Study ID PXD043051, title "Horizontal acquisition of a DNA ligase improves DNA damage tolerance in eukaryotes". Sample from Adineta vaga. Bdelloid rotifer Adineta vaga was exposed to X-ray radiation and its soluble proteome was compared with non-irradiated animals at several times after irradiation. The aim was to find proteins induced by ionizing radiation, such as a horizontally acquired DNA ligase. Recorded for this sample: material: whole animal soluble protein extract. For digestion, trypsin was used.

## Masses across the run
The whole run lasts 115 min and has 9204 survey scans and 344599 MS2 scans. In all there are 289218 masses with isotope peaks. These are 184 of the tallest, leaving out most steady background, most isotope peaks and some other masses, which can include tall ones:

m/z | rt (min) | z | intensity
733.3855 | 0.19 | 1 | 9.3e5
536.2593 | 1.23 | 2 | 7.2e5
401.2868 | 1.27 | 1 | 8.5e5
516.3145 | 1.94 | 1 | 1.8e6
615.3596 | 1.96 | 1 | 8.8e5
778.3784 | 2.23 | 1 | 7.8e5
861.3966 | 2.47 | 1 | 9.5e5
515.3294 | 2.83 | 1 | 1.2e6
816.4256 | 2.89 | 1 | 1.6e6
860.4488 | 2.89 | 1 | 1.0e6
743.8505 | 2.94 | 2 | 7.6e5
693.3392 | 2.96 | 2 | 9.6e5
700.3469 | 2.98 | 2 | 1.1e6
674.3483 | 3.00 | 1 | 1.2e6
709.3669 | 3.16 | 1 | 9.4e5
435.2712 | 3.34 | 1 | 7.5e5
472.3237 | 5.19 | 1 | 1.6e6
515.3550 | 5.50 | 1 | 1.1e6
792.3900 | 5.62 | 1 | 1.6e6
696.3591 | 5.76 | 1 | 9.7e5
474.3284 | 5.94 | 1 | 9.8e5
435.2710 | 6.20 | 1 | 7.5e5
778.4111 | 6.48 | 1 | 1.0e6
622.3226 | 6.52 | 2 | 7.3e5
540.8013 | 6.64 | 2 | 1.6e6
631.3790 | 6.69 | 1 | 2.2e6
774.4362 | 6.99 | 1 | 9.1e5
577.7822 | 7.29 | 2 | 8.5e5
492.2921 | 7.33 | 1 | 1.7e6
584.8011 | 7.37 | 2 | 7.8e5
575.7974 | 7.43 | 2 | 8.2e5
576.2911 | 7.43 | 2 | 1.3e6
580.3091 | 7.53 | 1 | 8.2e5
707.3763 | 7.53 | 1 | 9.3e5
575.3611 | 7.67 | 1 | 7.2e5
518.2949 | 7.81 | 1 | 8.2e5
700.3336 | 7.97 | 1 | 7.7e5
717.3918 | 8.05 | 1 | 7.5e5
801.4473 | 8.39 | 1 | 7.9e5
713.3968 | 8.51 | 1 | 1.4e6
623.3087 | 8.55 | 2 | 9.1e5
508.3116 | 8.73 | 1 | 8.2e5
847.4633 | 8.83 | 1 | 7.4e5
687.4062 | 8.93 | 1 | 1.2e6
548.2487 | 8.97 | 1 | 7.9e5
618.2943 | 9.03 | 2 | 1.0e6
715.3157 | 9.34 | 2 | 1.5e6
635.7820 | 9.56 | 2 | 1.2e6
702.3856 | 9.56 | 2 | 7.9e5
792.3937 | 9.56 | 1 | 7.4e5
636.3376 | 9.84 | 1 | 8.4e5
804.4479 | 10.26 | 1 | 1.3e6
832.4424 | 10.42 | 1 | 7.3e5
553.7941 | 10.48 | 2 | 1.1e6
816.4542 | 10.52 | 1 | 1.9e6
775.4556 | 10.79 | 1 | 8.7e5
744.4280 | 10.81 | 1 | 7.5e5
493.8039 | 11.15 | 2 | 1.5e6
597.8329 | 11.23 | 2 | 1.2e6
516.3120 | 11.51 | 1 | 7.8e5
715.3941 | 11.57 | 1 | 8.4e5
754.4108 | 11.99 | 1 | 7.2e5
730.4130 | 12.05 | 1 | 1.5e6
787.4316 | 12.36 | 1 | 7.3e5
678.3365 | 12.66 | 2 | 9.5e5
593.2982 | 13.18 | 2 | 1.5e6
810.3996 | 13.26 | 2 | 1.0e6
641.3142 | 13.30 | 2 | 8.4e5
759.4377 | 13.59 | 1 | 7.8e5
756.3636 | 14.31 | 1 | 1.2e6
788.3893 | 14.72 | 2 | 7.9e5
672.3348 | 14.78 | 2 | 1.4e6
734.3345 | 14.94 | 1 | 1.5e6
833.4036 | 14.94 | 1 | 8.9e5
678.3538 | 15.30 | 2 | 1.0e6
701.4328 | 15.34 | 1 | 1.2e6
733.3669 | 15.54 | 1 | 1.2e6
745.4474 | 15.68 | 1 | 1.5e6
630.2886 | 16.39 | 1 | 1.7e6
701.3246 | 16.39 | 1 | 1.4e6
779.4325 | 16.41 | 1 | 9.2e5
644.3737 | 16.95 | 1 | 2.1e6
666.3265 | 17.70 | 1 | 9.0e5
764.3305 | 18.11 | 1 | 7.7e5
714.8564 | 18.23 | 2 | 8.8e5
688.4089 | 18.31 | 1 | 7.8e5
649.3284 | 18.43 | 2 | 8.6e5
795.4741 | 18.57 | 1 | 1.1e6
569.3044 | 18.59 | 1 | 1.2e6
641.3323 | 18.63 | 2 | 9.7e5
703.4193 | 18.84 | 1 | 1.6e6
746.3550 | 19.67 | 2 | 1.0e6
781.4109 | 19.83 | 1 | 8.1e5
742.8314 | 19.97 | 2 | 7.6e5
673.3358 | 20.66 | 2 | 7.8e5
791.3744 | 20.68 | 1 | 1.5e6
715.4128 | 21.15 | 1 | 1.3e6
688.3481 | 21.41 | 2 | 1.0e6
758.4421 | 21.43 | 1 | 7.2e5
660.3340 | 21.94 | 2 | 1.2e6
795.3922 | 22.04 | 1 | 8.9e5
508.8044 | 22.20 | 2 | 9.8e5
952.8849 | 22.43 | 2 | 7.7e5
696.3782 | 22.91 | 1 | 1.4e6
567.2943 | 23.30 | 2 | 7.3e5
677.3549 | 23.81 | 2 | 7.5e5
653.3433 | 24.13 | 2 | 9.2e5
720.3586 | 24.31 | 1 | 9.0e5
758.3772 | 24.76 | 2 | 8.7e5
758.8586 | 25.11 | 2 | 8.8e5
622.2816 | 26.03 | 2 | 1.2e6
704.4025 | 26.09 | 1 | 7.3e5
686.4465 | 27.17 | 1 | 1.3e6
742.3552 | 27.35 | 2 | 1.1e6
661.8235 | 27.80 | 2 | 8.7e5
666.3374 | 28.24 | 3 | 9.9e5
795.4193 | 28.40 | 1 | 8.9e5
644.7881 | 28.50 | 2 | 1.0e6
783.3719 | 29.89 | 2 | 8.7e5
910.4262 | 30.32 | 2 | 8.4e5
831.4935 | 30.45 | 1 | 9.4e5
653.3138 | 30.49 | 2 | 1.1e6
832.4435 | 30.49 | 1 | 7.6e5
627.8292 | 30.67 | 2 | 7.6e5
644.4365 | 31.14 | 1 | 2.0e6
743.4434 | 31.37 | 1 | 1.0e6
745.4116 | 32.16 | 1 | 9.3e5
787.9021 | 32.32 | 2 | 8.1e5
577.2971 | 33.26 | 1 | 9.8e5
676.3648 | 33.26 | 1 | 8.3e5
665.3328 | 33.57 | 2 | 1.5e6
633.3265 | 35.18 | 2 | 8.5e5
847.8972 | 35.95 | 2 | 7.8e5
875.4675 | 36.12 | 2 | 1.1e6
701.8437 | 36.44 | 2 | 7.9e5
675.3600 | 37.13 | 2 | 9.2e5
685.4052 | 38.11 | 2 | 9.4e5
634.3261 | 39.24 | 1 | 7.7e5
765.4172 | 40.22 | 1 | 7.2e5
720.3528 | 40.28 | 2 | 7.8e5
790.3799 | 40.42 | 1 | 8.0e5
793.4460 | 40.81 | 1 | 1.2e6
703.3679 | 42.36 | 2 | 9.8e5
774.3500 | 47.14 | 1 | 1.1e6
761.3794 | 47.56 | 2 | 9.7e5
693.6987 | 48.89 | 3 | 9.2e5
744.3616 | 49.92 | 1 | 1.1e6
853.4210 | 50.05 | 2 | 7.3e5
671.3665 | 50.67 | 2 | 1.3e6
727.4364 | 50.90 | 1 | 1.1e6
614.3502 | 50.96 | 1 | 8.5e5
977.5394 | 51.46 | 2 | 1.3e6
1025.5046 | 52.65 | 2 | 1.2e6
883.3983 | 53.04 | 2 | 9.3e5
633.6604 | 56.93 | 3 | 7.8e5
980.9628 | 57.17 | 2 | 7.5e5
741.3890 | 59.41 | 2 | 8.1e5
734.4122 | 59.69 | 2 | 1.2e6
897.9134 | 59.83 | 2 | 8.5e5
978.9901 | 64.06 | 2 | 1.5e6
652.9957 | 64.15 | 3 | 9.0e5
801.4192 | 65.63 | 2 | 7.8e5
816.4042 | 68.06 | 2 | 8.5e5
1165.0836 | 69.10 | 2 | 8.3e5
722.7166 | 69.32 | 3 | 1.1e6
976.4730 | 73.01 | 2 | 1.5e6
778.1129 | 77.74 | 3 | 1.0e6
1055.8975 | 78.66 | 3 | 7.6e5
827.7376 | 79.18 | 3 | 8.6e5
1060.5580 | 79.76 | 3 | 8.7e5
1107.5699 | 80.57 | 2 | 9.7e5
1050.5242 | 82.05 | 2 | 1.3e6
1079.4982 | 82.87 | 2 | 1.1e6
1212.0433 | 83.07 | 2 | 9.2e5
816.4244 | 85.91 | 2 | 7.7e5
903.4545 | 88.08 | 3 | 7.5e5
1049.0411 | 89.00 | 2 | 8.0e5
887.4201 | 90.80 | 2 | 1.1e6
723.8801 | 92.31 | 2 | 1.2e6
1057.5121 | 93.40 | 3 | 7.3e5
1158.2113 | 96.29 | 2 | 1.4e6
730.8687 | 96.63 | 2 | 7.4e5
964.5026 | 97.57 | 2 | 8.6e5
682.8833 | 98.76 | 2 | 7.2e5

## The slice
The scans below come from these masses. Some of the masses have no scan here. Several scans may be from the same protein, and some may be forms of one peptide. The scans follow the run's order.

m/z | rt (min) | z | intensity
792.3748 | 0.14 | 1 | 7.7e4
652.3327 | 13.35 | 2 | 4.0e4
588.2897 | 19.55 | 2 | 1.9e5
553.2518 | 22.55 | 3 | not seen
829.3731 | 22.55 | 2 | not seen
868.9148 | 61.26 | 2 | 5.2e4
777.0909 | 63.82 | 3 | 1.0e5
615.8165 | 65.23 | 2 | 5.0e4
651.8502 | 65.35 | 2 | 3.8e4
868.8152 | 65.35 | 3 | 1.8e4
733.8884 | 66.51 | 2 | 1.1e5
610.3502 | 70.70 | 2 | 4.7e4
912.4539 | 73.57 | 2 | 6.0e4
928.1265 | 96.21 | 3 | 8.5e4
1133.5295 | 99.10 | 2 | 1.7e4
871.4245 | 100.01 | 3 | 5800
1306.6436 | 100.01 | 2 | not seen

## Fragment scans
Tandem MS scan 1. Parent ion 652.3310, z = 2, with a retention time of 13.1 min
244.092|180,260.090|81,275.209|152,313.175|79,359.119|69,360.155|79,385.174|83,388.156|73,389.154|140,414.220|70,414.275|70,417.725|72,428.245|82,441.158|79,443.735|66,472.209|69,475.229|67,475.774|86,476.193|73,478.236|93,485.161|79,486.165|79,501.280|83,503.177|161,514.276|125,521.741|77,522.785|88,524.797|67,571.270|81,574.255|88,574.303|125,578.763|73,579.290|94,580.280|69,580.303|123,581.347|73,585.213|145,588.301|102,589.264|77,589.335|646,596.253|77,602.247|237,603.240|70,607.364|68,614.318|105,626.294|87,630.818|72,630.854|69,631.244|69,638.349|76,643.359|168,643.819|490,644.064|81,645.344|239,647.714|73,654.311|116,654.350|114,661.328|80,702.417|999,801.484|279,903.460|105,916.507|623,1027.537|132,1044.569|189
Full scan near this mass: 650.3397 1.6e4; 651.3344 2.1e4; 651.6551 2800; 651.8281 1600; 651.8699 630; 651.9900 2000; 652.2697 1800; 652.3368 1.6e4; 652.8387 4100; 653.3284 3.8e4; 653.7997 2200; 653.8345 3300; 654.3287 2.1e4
Top candidate: SGDQDVINEAKK
Assignment confidence: secure
Protein: a variant or close relative of Aminopeptidase (XAT740_LOCUS37109, A0A815PX16, Adineta ricciae)
Annotated peaks: {"275.209": "y2", "589.335": "y5", "702.417": "y6", "801.484": "y7", "916.507": "y8", "1044.569": "y9", "522.785": "y9^2+", "580.303": "y10^2+", "260.090": "b3", "503.177": "b5", "602.247": "b6", "1027.537": "y9-17", "514.276": "y9-17^2+", "485.161": "b5-18", "585.213": "b6-17", "643.819": "p-17^2+", "244.092": "int DQ", "359.119": "int DQD"}

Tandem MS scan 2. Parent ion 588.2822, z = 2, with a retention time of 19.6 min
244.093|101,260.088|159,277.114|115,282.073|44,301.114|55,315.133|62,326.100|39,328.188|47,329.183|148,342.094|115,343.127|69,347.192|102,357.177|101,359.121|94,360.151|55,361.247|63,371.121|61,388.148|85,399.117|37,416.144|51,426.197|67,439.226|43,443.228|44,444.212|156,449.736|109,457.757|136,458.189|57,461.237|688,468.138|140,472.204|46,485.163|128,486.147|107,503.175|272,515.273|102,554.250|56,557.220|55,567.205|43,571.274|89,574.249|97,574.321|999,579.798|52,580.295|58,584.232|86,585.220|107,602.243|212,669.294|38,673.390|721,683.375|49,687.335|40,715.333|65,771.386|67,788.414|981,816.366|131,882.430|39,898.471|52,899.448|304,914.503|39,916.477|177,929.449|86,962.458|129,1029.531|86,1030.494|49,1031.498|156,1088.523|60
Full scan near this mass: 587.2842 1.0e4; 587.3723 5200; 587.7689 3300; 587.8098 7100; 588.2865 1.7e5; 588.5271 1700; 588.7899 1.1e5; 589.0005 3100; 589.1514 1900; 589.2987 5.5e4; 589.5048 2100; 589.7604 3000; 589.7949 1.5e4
Relative to scan 1, this peptide measures about 128.10 Da lighter. The peaks in common include scan 1's b3, b5 and b6. Moved by the same mass: that scan's y5 to 461.237 (y4 here), y6 to 574.321 (y5 here), y7 to 673.390 (y6 here), y8 to 788.414 (y7 here), y9 to 916.477 (y8 here).
Top candidate: SGDQDVINEAK
Assignment confidence: secure
Protein: a variant or close relative of Aminopeptidase (XAT740_LOCUS37109, A0A815PX16, Adineta ricciae)
Annotated peaks: {"347.192": "y3", "461.237": "y4", "574.321": "y5", "673.390": "y6", "788.414": "y7", "916.477": "y8", "1031.498": "y9", "1088.523": "y10", "260.088": "b3", "388.148": "b4", "503.175": "b5", "602.243": "b6", "715.333": "b7", "329.183": "y3-18", "443.228": "y4-18", "444.212": "y4-17", "771.386": "y7-17", "898.471": "y8-18", "899.448": "y8-17", "449.736": "y8-18^2+", "371.121": "b4-17", "485.163": "b5-18", "486.147": "b5-17", "584.232": "b6-18", "585.220": "b6-17", "360.151": "a4", "574.249": "a6", "687.335": "a7", "244.093": "int DQ", "301.114": "int GDQ", "315.133": "int NEA", "328.188": "int DVI", "357.177": "int INE", "359.121": "int DQD", "416.144": "int GDQD", "458.189": "int DQDV"}

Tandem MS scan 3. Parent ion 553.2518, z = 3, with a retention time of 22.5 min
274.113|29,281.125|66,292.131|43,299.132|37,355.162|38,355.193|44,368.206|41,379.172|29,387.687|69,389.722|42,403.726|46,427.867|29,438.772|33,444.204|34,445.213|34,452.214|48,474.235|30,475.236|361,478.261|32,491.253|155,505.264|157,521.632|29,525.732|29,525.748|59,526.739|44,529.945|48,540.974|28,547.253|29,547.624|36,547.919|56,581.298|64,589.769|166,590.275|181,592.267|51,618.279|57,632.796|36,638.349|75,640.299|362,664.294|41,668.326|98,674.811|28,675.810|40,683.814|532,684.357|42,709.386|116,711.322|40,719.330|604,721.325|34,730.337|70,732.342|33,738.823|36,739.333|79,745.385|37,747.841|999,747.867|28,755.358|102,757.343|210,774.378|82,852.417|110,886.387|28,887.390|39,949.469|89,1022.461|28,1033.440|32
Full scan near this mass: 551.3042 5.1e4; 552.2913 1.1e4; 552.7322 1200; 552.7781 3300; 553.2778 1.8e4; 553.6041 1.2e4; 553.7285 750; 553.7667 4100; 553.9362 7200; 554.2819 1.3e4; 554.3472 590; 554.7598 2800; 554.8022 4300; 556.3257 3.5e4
Top candidate: YGASTQFEPADC[Carbamidomethyl]RR
Assignment confidence: secure
Protein: a variant or close relative of Aminopeptidase (XAT740_LOCUS37109, A0A815PX16, Adineta ricciae)
Annotated peaks: {"491.253": "y3", "774.378": "y6", "387.687": "y6^2+", "452.214": "y7^2+", "525.748": "y8^2+", "589.769": "y9^2+", "640.299": "y10^2+", "683.814": "y11^2+", "719.330": "y12^2+", "747.841": "y13^2+", "292.131": "b3", "757.343": "y6-17", "379.172": "y6-17^2+", "886.387": "y7-17", "1033.440": "y8-17", "674.811": "y11-18^2+", "738.823": "y13-18^2+", "739.333": "y13-17^2+", "274.113": "b3-18", "547.253": "p-18^3+", "445.213": "int FEPA", "590.275": "y9^2+ 13C"}

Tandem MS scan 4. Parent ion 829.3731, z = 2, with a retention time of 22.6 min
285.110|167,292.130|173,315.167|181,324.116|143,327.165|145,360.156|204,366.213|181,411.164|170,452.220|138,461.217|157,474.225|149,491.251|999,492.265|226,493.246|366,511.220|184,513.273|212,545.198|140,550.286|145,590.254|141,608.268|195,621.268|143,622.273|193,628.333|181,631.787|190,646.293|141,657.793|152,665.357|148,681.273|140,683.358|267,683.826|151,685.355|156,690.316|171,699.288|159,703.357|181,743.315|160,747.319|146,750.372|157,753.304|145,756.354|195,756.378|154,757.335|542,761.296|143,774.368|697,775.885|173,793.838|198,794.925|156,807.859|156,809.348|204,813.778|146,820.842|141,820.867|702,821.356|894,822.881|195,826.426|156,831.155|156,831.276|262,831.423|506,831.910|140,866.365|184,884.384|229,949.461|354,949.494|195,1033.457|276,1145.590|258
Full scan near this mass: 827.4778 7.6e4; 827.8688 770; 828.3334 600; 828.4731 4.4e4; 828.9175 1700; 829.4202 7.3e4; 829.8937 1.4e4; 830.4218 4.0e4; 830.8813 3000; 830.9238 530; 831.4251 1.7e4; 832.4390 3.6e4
The same neutral mass as scan 3, at another charge and at about the same time. Shared peaks include scan 3's b3, y3 and y6.
Top candidate: YGASTQFEPADC[Carbamidomethyl]RR
Assignment confidence: probable
Protein: a variant or close relative of Aminopeptidase (XAT740_LOCUS37109, A0A815PX16, Adineta ricciae)
Annotated peaks: {"491.251": "y3", "774.368": "y6", "292.130": "b3", "608.268": "b6", "884.384": "b8", "474.225": "y3-17", "756.354": "y6-18", "757.335": "y6-17", "1033.457": "y8-17", "631.787": "y10-17^2+", "590.254": "b6-18", "866.365": "b8-18", "820.867": "p-17^2+"}

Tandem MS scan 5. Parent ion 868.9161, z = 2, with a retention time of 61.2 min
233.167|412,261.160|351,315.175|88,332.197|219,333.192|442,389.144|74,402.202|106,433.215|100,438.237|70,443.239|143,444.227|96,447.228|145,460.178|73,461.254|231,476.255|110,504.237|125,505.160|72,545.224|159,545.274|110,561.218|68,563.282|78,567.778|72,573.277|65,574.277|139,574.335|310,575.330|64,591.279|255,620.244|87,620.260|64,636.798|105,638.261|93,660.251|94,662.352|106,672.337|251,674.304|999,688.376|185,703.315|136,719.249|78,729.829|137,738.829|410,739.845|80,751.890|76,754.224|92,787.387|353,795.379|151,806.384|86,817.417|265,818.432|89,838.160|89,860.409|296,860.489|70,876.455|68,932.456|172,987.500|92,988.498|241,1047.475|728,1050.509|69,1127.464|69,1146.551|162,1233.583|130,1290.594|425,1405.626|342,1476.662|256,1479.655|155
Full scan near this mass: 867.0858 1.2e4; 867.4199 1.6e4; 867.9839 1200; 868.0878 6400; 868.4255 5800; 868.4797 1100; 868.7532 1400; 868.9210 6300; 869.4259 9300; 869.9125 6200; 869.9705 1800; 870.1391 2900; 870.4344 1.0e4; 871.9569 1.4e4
Top candidate: no peptide assigned

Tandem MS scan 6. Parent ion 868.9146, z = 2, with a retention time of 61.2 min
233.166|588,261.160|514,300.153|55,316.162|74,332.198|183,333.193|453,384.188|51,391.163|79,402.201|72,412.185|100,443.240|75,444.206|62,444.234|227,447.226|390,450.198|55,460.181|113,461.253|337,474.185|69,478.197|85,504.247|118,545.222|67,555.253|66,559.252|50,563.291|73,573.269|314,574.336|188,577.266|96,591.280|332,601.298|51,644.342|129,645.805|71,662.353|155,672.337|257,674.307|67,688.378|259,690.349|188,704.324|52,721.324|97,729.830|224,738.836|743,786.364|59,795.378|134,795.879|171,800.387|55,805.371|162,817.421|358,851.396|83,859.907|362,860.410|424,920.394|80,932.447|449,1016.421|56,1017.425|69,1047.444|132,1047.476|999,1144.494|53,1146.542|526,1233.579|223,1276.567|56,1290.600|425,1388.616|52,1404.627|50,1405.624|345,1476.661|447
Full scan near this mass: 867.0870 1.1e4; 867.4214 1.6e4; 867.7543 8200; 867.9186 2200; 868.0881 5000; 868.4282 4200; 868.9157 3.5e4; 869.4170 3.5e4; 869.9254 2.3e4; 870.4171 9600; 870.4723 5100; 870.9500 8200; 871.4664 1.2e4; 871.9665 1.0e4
Top candidate: no peptide assigned

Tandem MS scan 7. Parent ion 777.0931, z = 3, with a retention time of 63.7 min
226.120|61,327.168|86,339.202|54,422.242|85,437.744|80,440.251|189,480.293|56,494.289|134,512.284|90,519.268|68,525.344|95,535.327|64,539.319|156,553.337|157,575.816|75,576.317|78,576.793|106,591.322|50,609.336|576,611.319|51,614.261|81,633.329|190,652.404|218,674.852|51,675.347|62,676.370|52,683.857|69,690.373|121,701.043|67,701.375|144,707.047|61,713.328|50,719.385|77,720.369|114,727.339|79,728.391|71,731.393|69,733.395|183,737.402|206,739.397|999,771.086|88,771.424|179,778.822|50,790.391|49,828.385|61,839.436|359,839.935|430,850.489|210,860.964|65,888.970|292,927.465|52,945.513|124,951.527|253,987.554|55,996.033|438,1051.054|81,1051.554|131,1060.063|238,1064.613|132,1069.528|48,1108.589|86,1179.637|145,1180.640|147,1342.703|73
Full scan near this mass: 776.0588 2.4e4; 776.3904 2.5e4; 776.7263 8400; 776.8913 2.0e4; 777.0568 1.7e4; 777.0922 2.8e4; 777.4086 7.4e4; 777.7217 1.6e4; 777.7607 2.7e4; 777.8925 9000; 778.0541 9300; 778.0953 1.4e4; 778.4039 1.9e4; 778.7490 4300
Top candidate: no peptide assigned

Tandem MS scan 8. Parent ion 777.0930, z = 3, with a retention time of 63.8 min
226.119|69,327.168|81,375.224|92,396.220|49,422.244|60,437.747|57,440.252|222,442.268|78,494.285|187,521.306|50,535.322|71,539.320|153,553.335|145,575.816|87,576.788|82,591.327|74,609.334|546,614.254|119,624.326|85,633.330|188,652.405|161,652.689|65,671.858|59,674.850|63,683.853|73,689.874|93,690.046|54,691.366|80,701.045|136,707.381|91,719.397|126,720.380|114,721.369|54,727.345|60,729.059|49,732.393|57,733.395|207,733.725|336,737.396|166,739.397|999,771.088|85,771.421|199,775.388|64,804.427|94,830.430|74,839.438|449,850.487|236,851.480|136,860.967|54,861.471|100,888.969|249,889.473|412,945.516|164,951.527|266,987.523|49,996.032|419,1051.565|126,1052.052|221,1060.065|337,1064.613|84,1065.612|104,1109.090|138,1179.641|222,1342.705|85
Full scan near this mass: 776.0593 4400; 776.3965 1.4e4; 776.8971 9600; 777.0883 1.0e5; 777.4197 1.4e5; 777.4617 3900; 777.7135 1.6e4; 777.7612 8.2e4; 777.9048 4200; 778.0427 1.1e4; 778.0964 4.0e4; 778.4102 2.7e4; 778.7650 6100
Top candidate: unidentified

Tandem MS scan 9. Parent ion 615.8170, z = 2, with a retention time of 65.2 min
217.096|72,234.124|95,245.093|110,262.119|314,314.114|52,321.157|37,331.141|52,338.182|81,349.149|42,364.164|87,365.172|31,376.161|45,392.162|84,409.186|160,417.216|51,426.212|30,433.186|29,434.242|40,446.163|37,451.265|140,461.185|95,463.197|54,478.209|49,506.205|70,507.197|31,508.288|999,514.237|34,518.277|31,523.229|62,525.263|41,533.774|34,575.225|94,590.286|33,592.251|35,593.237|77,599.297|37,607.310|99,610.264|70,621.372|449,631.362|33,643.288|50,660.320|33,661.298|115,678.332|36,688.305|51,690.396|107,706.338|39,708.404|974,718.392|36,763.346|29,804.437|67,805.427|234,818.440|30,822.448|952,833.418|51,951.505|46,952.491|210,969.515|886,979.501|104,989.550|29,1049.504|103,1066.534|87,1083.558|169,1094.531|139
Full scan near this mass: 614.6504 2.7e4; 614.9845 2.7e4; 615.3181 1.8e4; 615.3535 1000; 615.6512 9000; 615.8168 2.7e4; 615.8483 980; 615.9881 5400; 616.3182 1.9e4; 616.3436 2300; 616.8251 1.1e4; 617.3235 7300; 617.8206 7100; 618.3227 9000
Top candidate: FNFNSIGLYR
Assignment confidence: secure
Protein: a variant or close relative of Aminopeptidase (XAT740_LOCUS37109, A0A815PX16, Adineta ricciae)
Annotated peaks: {"338.182": "y2", "451.265": "y3", "508.288": "y4", "621.372": "y5", "708.404": "y6", "822.448": "y7", "969.515": "y8", "1083.558": "y9", "262.119": "b2", "409.186": "b3", "523.229": "b4", "610.264": "b5", "321.157": "y2-17", "434.242": "y3-17", "690.396": "y6-18", "804.437": "y7-18", "805.427": "y7-17", "951.505": "y8-18", "952.491": "y8-17", "1066.534": "y9-17", "533.774": "y9-17^2+", "245.093": "b2-17", "392.162": "b3-17", "506.205": "b4-17", "592.251": "b5-18", "593.237": "b5-17", "763.346": "b7-17", "234.124": "a2", "607.310": "p-17^2+", "331.141": "int FNS-18", "349.149": "int FNS", "376.161": "int NFN", "463.197": "int NFNS"}

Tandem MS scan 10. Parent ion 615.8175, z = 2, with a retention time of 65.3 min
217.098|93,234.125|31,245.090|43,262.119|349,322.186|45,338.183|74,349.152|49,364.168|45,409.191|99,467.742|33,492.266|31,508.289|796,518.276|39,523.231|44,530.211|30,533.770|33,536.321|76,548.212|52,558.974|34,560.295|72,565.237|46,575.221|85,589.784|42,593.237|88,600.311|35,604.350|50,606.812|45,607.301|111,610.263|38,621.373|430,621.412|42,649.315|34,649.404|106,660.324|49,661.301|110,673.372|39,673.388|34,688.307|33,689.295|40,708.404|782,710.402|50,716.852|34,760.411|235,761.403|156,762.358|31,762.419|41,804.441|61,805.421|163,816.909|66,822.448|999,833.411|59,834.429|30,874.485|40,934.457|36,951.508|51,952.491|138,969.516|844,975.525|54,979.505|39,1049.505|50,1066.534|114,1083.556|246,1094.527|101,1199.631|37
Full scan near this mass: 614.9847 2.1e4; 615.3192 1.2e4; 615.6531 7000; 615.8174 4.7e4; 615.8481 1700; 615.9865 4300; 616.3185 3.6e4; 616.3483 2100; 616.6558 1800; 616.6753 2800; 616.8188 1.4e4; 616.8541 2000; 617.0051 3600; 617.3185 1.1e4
Same precursor as scan 9 and at about the same time. Recurring here: that scan's b5, y2, y4, y5, y6, y7, y8 and y9.
Top candidate: FNFNSIGLYR
Assignment confidence: secure
Protein: a variant or close relative of Aminopeptidase (XAT740_LOCUS37109, A0A815PX16, Adineta ricciae)
Annotated peaks: {"338.183": "y2", "508.289": "y4", "621.373": "y5", "708.404": "y6", "822.448": "y7", "969.516": "y8", "1083.556": "y9", "262.119": "b2", "409.191": "b3", "523.231": "b4", "610.263": "b5", "604.350": "y5-17", "804.441": "y7-18", "805.421": "y7-17", "951.508": "y8-18", "952.491": "y8-17", "1066.534": "y9-17", "533.770": "y9-17^2+", "245.090": "b2-17", "593.237": "b5-17", "762.358": "b7-18", "234.125": "a2", "606.812": "p-18^2+", "607.301": "p-17^2+", "349.152": "int FNS"}

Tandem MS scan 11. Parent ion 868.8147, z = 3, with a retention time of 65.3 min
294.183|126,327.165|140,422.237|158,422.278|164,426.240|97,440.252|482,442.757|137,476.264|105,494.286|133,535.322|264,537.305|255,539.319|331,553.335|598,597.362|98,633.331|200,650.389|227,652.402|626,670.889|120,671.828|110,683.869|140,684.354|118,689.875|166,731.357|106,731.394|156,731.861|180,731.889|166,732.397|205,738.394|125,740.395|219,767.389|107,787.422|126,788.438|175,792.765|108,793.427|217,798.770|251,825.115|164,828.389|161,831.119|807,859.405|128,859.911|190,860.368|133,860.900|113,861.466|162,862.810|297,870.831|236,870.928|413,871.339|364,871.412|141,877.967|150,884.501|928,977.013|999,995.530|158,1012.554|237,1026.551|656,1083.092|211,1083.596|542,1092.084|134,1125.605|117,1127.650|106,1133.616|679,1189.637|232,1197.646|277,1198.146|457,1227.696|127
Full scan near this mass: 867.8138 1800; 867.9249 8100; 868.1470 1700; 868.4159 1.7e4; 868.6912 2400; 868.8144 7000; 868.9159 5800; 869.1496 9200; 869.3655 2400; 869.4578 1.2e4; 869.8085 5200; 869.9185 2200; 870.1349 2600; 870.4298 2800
Top candidate: no peptide assigned

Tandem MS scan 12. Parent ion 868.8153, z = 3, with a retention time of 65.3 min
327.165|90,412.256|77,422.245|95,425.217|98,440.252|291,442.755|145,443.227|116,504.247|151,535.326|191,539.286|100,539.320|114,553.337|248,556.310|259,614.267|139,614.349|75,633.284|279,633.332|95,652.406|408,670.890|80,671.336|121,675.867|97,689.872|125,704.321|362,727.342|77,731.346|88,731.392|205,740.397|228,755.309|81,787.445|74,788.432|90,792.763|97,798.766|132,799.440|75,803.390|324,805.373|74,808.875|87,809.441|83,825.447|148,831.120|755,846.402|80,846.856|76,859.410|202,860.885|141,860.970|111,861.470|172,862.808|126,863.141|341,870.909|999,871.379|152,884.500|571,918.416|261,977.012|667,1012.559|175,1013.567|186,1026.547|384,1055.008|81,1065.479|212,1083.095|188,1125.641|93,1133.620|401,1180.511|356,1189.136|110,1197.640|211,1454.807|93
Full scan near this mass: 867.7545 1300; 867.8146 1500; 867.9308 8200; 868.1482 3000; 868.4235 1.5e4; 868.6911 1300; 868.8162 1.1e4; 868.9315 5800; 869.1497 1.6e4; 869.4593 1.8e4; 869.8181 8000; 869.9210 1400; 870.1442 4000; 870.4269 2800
Top candidate: none found

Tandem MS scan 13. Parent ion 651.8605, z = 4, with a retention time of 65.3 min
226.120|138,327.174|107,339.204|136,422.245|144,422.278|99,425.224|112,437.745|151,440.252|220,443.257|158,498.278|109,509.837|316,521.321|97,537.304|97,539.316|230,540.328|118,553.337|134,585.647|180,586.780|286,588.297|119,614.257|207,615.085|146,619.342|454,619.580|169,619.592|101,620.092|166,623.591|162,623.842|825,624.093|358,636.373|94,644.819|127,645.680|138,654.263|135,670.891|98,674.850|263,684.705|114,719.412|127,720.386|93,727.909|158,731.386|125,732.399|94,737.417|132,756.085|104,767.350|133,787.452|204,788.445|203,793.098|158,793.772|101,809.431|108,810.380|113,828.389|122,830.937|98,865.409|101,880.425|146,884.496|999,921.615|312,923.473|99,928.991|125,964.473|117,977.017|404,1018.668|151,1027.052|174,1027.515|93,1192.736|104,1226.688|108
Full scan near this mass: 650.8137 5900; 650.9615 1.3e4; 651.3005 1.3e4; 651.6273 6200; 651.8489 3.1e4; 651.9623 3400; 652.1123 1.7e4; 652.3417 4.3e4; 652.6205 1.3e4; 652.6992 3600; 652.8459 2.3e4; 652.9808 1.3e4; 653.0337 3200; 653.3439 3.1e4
Top candidate: none found

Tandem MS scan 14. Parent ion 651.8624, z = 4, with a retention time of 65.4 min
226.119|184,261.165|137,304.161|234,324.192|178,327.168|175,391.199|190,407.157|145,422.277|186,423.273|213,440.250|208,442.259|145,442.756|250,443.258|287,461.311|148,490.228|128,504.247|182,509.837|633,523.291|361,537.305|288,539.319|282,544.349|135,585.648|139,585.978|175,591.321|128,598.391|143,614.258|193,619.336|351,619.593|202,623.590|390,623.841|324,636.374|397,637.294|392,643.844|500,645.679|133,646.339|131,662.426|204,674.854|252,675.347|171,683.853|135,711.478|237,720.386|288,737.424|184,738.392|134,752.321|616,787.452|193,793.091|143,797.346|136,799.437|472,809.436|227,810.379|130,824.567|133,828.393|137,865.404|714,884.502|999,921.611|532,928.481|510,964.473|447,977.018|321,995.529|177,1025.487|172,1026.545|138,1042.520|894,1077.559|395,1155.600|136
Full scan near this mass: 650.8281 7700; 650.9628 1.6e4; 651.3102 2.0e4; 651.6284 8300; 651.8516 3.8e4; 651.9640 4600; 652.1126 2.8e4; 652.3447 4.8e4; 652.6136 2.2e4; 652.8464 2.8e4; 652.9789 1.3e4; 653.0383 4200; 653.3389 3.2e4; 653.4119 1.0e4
Top candidate: unidentified

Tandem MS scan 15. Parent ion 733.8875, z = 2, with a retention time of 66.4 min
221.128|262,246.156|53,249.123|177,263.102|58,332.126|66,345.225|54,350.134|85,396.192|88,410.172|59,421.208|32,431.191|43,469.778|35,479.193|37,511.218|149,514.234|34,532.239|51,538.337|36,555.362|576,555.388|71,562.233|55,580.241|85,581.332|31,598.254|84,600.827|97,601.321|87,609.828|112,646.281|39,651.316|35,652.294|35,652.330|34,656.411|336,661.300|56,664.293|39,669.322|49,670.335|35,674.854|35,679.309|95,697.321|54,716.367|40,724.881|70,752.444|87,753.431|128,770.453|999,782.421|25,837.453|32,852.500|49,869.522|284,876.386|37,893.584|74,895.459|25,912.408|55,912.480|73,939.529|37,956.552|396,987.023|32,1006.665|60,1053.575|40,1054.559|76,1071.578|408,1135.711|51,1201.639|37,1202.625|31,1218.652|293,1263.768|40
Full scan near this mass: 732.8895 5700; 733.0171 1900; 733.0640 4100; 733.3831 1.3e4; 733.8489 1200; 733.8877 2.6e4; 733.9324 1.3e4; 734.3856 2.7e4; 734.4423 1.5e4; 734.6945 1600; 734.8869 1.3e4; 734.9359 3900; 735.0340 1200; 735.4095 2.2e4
Top candidate: TFFDSVNTPIVAR
Assignment confidence: secure
Protein: a variant or close relative of Aminopeptidase (XAT740_LOCUS37109, A0A815PX16, Adineta ricciae)
Annotated peaks: {"246.156": "y2", "345.225": "y3", "555.362": "y5", "656.411": "y6", "770.453": "y7", "869.522": "y8", "956.552": "y9", "1071.578": "y10", "1218.652": "y11", "609.828": "y11^2+", "249.123": "b2", "396.192": "b3", "511.218": "b4", "598.254": "b5", "697.321": "b6", "912.408": "b8", "538.337": "y5-17", "752.444": "y7-18", "753.431": "y7-17", "852.500": "y8-17", "939.529": "y9-17", "469.778": "y9-18^2+", "1053.575": "y10-18", "1054.559": "y10-17", "600.827": "y11-18^2+", "601.321": "y11-17^2+", "674.854": "y12-17^2+", "580.241": "b5-18", "679.309": "b6-18", "221.128": "a2", "669.322": "a6", "724.881": "p-18^2+", "263.102": "int FD", "332.126": "int FDS-18", "350.134": "int FDS", "410.172": "int FFD"}

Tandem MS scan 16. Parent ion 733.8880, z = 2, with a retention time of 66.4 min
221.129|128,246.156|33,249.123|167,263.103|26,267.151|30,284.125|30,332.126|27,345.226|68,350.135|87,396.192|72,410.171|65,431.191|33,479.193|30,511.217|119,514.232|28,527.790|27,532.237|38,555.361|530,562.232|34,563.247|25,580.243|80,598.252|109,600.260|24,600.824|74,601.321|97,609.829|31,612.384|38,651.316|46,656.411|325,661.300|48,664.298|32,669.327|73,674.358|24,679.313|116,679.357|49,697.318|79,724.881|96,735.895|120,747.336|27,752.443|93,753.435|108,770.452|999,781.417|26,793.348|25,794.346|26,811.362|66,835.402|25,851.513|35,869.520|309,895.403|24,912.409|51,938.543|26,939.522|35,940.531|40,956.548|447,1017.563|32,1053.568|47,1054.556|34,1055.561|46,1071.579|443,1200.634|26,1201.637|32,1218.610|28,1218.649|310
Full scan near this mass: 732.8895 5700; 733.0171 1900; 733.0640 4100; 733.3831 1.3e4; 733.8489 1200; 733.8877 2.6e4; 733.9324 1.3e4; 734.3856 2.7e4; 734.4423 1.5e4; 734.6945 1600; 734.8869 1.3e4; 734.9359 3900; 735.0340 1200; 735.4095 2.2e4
Same precursor as scan 15 and at about the same time. Recurring here: that scan's y5, y6, y7, y8, y9, y10, y11 and y11^2+.
Top candidate: TFFDSVNTPIVAR
Assignment confidence: secure
Protein: a variant or close relative of Aminopeptidase (XAT740_LOCUS37109, A0A815PX16, Adineta ricciae)
Annotated peaks: {"246.156": "y2", "345.226": "y3", "555.361": "y5", "656.411": "y6", "770.452": "y7", "869.520": "y8", "956.548": "y9", "1071.579": "y10", "1218.649": "y11", "609.829": "y11^2+", "249.123": "b2", "396.192": "b3", "511.217": "b4", "598.252": "b5", "697.318": "b6", "811.362": "b7", "912.409": "b8", "752.443": "y7-18", "851.513": "y8-18", "938.543": "y9-18", "939.522": "y9-17", "1053.568": "y10-18", "1054.556": "y10-17", "1200.634": "y11-18", "600.824": "y11-18^2+", "601.321": "y11-17^2+", "674.358": "y12-18^2+", "580.243": "b5-18", "679.313": "b6-18", "793.348": "b7-18", "221.129": "a2", "669.327": "a6", "724.881": "p-18^2+", "263.103": "int FD", "332.126": "int FDS-18", "350.135": "int FDS", "410.171": "int FFD", "940.531": "y9-17 13C", "1201.637": "y11-18 13C"}

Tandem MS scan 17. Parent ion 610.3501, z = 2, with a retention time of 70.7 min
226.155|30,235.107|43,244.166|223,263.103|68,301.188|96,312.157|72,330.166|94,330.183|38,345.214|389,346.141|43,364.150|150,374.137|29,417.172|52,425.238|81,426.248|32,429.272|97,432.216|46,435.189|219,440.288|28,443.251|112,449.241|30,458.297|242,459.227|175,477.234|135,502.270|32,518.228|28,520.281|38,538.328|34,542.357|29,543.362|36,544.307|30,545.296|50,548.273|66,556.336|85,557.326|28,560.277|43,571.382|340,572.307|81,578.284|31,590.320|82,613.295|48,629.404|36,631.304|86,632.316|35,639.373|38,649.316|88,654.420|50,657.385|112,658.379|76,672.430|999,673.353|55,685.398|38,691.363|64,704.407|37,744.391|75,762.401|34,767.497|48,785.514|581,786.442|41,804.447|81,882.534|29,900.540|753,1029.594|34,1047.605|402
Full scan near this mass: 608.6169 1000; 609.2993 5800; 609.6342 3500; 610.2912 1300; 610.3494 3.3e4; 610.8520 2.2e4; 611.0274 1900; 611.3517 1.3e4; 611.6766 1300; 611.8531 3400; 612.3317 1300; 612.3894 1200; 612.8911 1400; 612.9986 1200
Top candidate: ATFDITLITPK
Assignment confidence: secure
Protein: a variant or close relative of Aminopeptidase (XAT740_LOCUS37109, A0A815PX16, Adineta ricciae)
Annotated peaks: {"244.166": "y2", "345.214": "y3", "458.297": "y4", "571.382": "y5", "672.430": "y6", "785.514": "y7", "900.540": "y8", "1047.605": "y9", "435.189": "b4", "548.273": "b5", "649.316": "b6", "762.401": "b7", "226.155": "y2-18", "440.288": "y4-18", "654.420": "y6-18", "767.497": "y7-18", "882.534": "y8-18", "1029.594": "y9-18", "631.304": "b6-18", "744.391": "b7-18", "520.281": "a5", "235.107": "int FD-28", "263.103": "int FD", "312.157": "int DIT-18", "330.166": "int DIT", "346.141": "int TFD-18", "364.150": "int TFD", "429.272": "int TLIT", "443.251": "int DITL", "477.234": "int TFDI"}

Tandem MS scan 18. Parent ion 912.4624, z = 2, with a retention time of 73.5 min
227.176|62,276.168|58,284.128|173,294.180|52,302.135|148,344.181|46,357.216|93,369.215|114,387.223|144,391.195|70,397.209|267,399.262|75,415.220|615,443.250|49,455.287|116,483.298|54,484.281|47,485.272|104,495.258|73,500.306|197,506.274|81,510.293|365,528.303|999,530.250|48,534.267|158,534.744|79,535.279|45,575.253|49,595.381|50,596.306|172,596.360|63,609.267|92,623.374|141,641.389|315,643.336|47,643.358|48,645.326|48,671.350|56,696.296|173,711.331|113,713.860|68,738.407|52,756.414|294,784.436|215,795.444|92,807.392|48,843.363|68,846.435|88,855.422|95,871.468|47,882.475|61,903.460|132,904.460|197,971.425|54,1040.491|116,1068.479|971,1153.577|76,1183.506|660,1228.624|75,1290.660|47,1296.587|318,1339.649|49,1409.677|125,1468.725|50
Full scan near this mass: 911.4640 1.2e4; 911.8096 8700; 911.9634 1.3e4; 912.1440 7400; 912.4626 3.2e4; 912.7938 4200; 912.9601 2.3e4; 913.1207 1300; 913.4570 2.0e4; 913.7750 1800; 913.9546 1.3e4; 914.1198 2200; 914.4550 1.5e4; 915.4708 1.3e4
Top candidate: ETALLIDPKFSSMDTR
Assignment confidence: secure
Protein: a variant or close relative of Aminopeptidase (XAT740_LOCUS37109, A0A815PX16, Adineta ricciae)
Annotated peaks: {"276.168": "y2", "391.195": "y3", "609.267": "y5", "696.296": "y6", "843.363": "y7", "302.135": "b3", "415.220": "b4", "528.303": "b5", "641.389": "b6", "756.414": "b7", "284.128": "b3-18", "397.209": "b4-18", "510.293": "b5-18", "623.374": "b6-18", "738.407": "b7-18", "643.336": "b12-17^2+", "387.223": "a4", "500.306": "a5", "903.460": "p-18^2+", "227.176": "int LL", "399.262": "int TALL", "455.287": "int LLID"}

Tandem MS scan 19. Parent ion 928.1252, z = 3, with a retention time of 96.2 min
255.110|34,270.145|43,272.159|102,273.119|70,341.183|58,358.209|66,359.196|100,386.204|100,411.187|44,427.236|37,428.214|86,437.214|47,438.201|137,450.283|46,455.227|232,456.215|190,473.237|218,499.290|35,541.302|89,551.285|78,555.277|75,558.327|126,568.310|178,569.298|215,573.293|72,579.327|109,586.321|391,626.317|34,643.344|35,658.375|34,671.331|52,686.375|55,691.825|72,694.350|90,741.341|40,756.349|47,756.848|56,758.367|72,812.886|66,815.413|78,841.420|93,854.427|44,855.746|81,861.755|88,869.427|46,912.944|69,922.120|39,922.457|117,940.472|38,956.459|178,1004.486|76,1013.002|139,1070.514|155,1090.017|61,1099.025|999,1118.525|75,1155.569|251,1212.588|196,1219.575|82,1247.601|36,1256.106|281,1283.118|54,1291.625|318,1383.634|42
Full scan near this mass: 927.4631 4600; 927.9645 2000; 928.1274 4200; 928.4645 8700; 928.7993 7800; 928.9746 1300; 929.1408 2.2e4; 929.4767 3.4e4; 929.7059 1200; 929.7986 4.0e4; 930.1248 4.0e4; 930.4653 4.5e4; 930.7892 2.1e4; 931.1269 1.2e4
Top candidate: SIASNIGDLSSLLEYTNYFDEFKR
Assignment confidence: secure
Protein: a variant or close relative of Aminopeptidase (XAT740_LOCUS37109, A0A815PX16, Adineta ricciae)
Annotated peaks: {"450.283": "y3", "579.327": "y4", "694.350": "y5", "841.420": "y6", "1004.486": "y7", "1118.525": "y8", "1219.575": "y9", "691.825": "y10^2+", "756.349": "y11^2+", "812.886": "y12^2+", "869.427": "y13^2+", "912.944": "y14^2+", "956.459": "y15^2+", "1013.002": "y16^2+", "1070.514": "y17^2+", "1099.025": "y18^2+", "1155.569": "y19^2+", "1212.588": "y20^2+", "1256.106": "y21^2+", "1291.625": "y22^2+", "272.159": "b3", "359.196": "b4", "473.237": "b5", "586.321": "b6", "643.344": "b7", "758.367": "b8", "1090.017": "y18-18^2+", "1247.601": "y21-17^2+", "1283.118": "y22-17^2+", "341.183": "b4-18", "455.227": "b5-18", "568.310": "b6-18", "569.298": "b6-17", "626.317": "b7-17", "741.341": "b8-17", "854.427": "b9-17", "940.472": "b10-18", "558.327": "a6", "922.120": "p-18^3+", "922.457": "p-17^3+", "255.110": "int ASN-18", "273.119": "int ASN", "386.204": "int IASN", "756.848": "y11^2+ 13C"}

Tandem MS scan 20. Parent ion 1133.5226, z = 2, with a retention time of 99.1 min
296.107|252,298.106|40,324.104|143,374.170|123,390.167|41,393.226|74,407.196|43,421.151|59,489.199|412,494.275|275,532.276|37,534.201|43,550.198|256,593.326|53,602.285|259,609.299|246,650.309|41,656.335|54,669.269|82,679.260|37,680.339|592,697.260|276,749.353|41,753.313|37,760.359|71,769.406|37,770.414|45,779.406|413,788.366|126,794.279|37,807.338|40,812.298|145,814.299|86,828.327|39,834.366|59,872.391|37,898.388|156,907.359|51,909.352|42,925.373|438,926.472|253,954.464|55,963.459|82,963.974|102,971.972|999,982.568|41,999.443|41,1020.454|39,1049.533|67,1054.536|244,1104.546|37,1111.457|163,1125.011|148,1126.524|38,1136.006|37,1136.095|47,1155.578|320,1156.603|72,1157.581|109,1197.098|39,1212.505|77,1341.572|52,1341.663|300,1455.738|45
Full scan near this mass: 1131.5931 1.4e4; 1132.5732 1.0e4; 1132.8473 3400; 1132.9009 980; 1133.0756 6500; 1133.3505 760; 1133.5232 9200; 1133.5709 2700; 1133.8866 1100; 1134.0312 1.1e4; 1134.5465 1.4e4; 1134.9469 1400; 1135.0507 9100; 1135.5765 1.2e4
Top candidate: C[Carbamidomethyl]YPEFDIWTQFVADTFAR
Assignment confidence: secure
Protein: a variant or close relative of Aminopeptidase (XAT740_LOCUS37109, A0A815PX16, Adineta ricciae)
Annotated peaks: {"393.226": "y3", "494.275": "y4", "609.299": "y5", "680.339": "y6", "779.406": "y7", "926.472": "y8", "1054.536": "y9", "1155.578": "y10", "1341.663": "y11", "971.972": "y16^2+", "324.104": "b2", "421.151": "b3", "550.198": "b4", "697.260": "b5", "812.298": "b6", "925.373": "b7", "1111.457": "b8", "1212.505": "b9", "963.459": "y16-17^2+", "679.260": "b5-18", "794.279": "b6-18", "907.359": "b7-18", "296.107": "a2", "669.269": "a5", "1125.011": "p-17^2+", "374.170": "int PEF", "390.167": "int YPE", "489.199": "int PEFD", "602.285": "int PEFDI", "788.366": "int PEFDIW"}

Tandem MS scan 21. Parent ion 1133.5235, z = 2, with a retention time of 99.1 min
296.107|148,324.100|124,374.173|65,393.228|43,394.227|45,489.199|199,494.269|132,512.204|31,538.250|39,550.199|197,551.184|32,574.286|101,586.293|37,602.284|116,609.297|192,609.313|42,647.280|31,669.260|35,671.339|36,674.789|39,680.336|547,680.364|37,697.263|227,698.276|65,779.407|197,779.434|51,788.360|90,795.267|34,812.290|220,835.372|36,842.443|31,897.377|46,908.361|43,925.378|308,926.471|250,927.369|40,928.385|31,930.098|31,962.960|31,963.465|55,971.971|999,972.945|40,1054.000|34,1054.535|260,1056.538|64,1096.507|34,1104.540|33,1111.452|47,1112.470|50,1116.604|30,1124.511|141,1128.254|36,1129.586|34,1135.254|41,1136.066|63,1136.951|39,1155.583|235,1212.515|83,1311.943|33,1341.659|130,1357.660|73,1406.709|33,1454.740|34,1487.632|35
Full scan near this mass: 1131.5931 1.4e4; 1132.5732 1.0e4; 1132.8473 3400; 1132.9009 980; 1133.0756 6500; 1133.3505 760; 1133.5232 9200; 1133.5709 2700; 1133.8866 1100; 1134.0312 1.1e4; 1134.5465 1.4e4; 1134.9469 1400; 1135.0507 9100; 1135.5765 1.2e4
The same precursor as scan 20 and at about the same time. Shared peaks include that scan's y5, y6, y7, y8, y9, y10, y11 and y16^2+.
Top candidate: C[Carbamidomethyl]YPEFDIWTQFVADTFAR
Assignment confidence: secure
Protein: a variant or close relative of Aminopeptidase (XAT740_LOCUS37109, A0A815PX16, Adineta ricciae)
Annotated peaks: {"393.228": "y3", "494.269": "y4", "609.297": "y5", "680.336": "y6", "779.407": "y7", "926.471": "y8", "1054.535": "y9", "1155.583": "y10", "1341.659": "y11", "671.339": "y11^2+", "1454.740": "y12", "971.971": "y16^2+", "324.100": "b2", "550.199": "b4", "697.263": "b5", "812.290": "b6", "925.378": "b7", "1111.452": "b8", "1212.515": "b9", "1487.632": "b11", "962.960": "y16-18^2+", "963.465": "y16-17^2+", "296.107": "a2", "897.377": "a7", "1124.511": "p-18^2+", "374.173": "int PEF", "489.199": "int PEFD", "602.284": "int PEFDI", "788.360": "int PEFDIW"}

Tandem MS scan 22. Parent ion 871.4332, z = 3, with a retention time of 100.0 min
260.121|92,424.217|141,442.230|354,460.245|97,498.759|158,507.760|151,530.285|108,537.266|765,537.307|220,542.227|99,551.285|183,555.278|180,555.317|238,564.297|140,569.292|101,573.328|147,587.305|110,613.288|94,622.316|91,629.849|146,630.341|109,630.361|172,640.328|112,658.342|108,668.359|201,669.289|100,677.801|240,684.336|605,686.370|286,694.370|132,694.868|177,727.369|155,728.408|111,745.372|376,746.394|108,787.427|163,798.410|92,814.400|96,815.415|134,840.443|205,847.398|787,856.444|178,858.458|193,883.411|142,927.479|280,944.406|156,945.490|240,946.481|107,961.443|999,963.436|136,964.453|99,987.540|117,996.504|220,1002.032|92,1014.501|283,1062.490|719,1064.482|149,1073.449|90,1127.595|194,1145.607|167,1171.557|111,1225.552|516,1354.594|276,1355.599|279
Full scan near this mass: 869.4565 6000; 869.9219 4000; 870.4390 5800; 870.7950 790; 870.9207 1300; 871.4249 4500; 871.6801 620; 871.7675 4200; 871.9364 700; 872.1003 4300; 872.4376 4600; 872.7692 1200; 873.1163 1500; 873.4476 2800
Top candidate: SIASTIGDLSSLLEYTDYFNQFK
Assignment confidence: secure
Protein: a variant or close relative of Aminopeptidase (XAT740_LOCUS37109, A0A815PX16, Adineta ricciae)
Annotated peaks: {"961.443": "y7", "1062.490": "y8", "1225.552": "y9", "613.288": "y9^2+", "1354.594": "y10", "677.801": "y10^2+", "460.245": "b5", "573.328": "b6", "630.341": "b7", "745.372": "b8", "858.458": "b9", "945.490": "b10", "1145.607": "b12", "944.406": "y7-17", "669.289": "y10-17^2+", "442.230": "b5-18", "555.317": "b6-18", "727.369": "b8-18", "840.443": "b9-18", "927.479": "b10-18", "1014.501": "b11-18", "1127.595": "b12-18", "1355.599": "y10 13C"}

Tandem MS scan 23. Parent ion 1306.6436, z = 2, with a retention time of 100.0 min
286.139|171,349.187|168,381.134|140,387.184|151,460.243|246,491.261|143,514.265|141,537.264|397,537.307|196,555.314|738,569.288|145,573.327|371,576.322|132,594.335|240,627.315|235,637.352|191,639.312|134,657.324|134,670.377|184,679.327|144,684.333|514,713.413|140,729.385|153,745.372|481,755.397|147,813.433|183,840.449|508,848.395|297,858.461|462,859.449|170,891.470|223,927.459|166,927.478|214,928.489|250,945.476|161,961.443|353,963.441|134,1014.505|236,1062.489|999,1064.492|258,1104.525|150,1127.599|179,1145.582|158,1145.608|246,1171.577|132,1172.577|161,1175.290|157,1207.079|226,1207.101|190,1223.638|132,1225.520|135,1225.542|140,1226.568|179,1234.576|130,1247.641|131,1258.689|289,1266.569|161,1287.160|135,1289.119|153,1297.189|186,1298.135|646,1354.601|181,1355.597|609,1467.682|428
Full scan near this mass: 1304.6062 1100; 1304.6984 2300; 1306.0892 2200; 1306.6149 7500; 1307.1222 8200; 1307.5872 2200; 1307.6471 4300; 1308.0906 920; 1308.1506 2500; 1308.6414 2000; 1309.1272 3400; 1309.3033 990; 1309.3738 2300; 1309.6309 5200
The same neutral mass as scan 22, at another charge and at about the same time. Shared peaks include scan 22's b8, b9, b10, b12, y7, y8, y9 and y10.
Top candidate: SIASTIGDLSSLLEYTDYFNQFK
Assignment confidence: probable
Protein: a variant or close relative of Aminopeptidase (XAT740_LOCUS37109, A0A815PX16, Adineta ricciae)
Annotated peaks: {"961.443": "y7", "1062.489": "y8", "1225.542": "y9", "1354.601": "y10", "1467.682": "y11", "460.243": "b5", "573.327": "b6", "745.372": "b8", "858.461": "b9", "945.476": "b10", "1145.608": "b12", "1258.689": "b13", "555.314": "b6-18", "840.449": "b9-18", "927.478": "b10-18", "1014.505": "b11-18", "1127.599": "b12-18", "1298.135": "p-17^2+", "286.139": "int IGD", "928.489": "b10-18 13C"}

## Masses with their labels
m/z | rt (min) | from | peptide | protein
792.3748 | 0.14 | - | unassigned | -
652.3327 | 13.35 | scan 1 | SGDQDVINEAKK | a variant or close relative of Aminopeptidase (A0A815PX16)
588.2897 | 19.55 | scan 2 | SGDQDVINEAK | a variant or close relative of Aminopeptidase (A0A815PX16)
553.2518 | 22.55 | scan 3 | YGASTQFEPADC[Carbamidomethyl]RR | a variant or close relative of Aminopeptidase (A0A815PX16)
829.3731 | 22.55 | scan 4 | YGASTQFEPADC[Carbamidomethyl]RR | a variant or close relative of Aminopeptidase (A0A815PX16)
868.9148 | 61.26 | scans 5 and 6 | unassigned | -
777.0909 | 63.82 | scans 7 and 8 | unassigned | -
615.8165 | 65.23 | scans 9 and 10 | FNFNSIGLYR | a variant or close relative of Aminopeptidase (A0A815PX16)
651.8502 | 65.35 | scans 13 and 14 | unassigned | -
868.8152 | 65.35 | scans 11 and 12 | unassigned | -
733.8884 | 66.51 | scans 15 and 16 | TFFDSVNTPIVAR | a variant or close relative of Aminopeptidase (A0A815PX16)
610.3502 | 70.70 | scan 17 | ATFDITLITPK | a variant or close relative of Aminopeptidase (A0A815PX16)
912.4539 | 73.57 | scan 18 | ETALLIDPKFSSMDTR | a variant or close relative of Aminopeptidase (A0A815PX16)
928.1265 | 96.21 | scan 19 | SIASNIGDLSSLLEYTNYFDEFKR | a variant or close relative of Aminopeptidase (A0A815PX16)
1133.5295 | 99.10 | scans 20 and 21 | C[Carbamidomethyl]YPEFDIWTQFVADTFAR | a variant or close relative of Aminopeptidase (A0A815PX16)
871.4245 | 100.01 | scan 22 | SIASTIGDLSSLLEYTDYFNQFK | a variant or close relative of Aminopeptidase (A0A815PX16)
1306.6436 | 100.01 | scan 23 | SIASTIGDLSSLLEYTDYFNQFK | a variant or close relative of Aminopeptidase (A0A815PX16)

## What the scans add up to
- Scans 1, 2, 3, 4, 9, 10, 15, 16, 17, 18, 19, 20, 21, 22 and 23: 10 peptides of Aminopeptidase (XAT740_LOCUS37109, A0A815PX16, Adineta ricciae) or of its close relatives.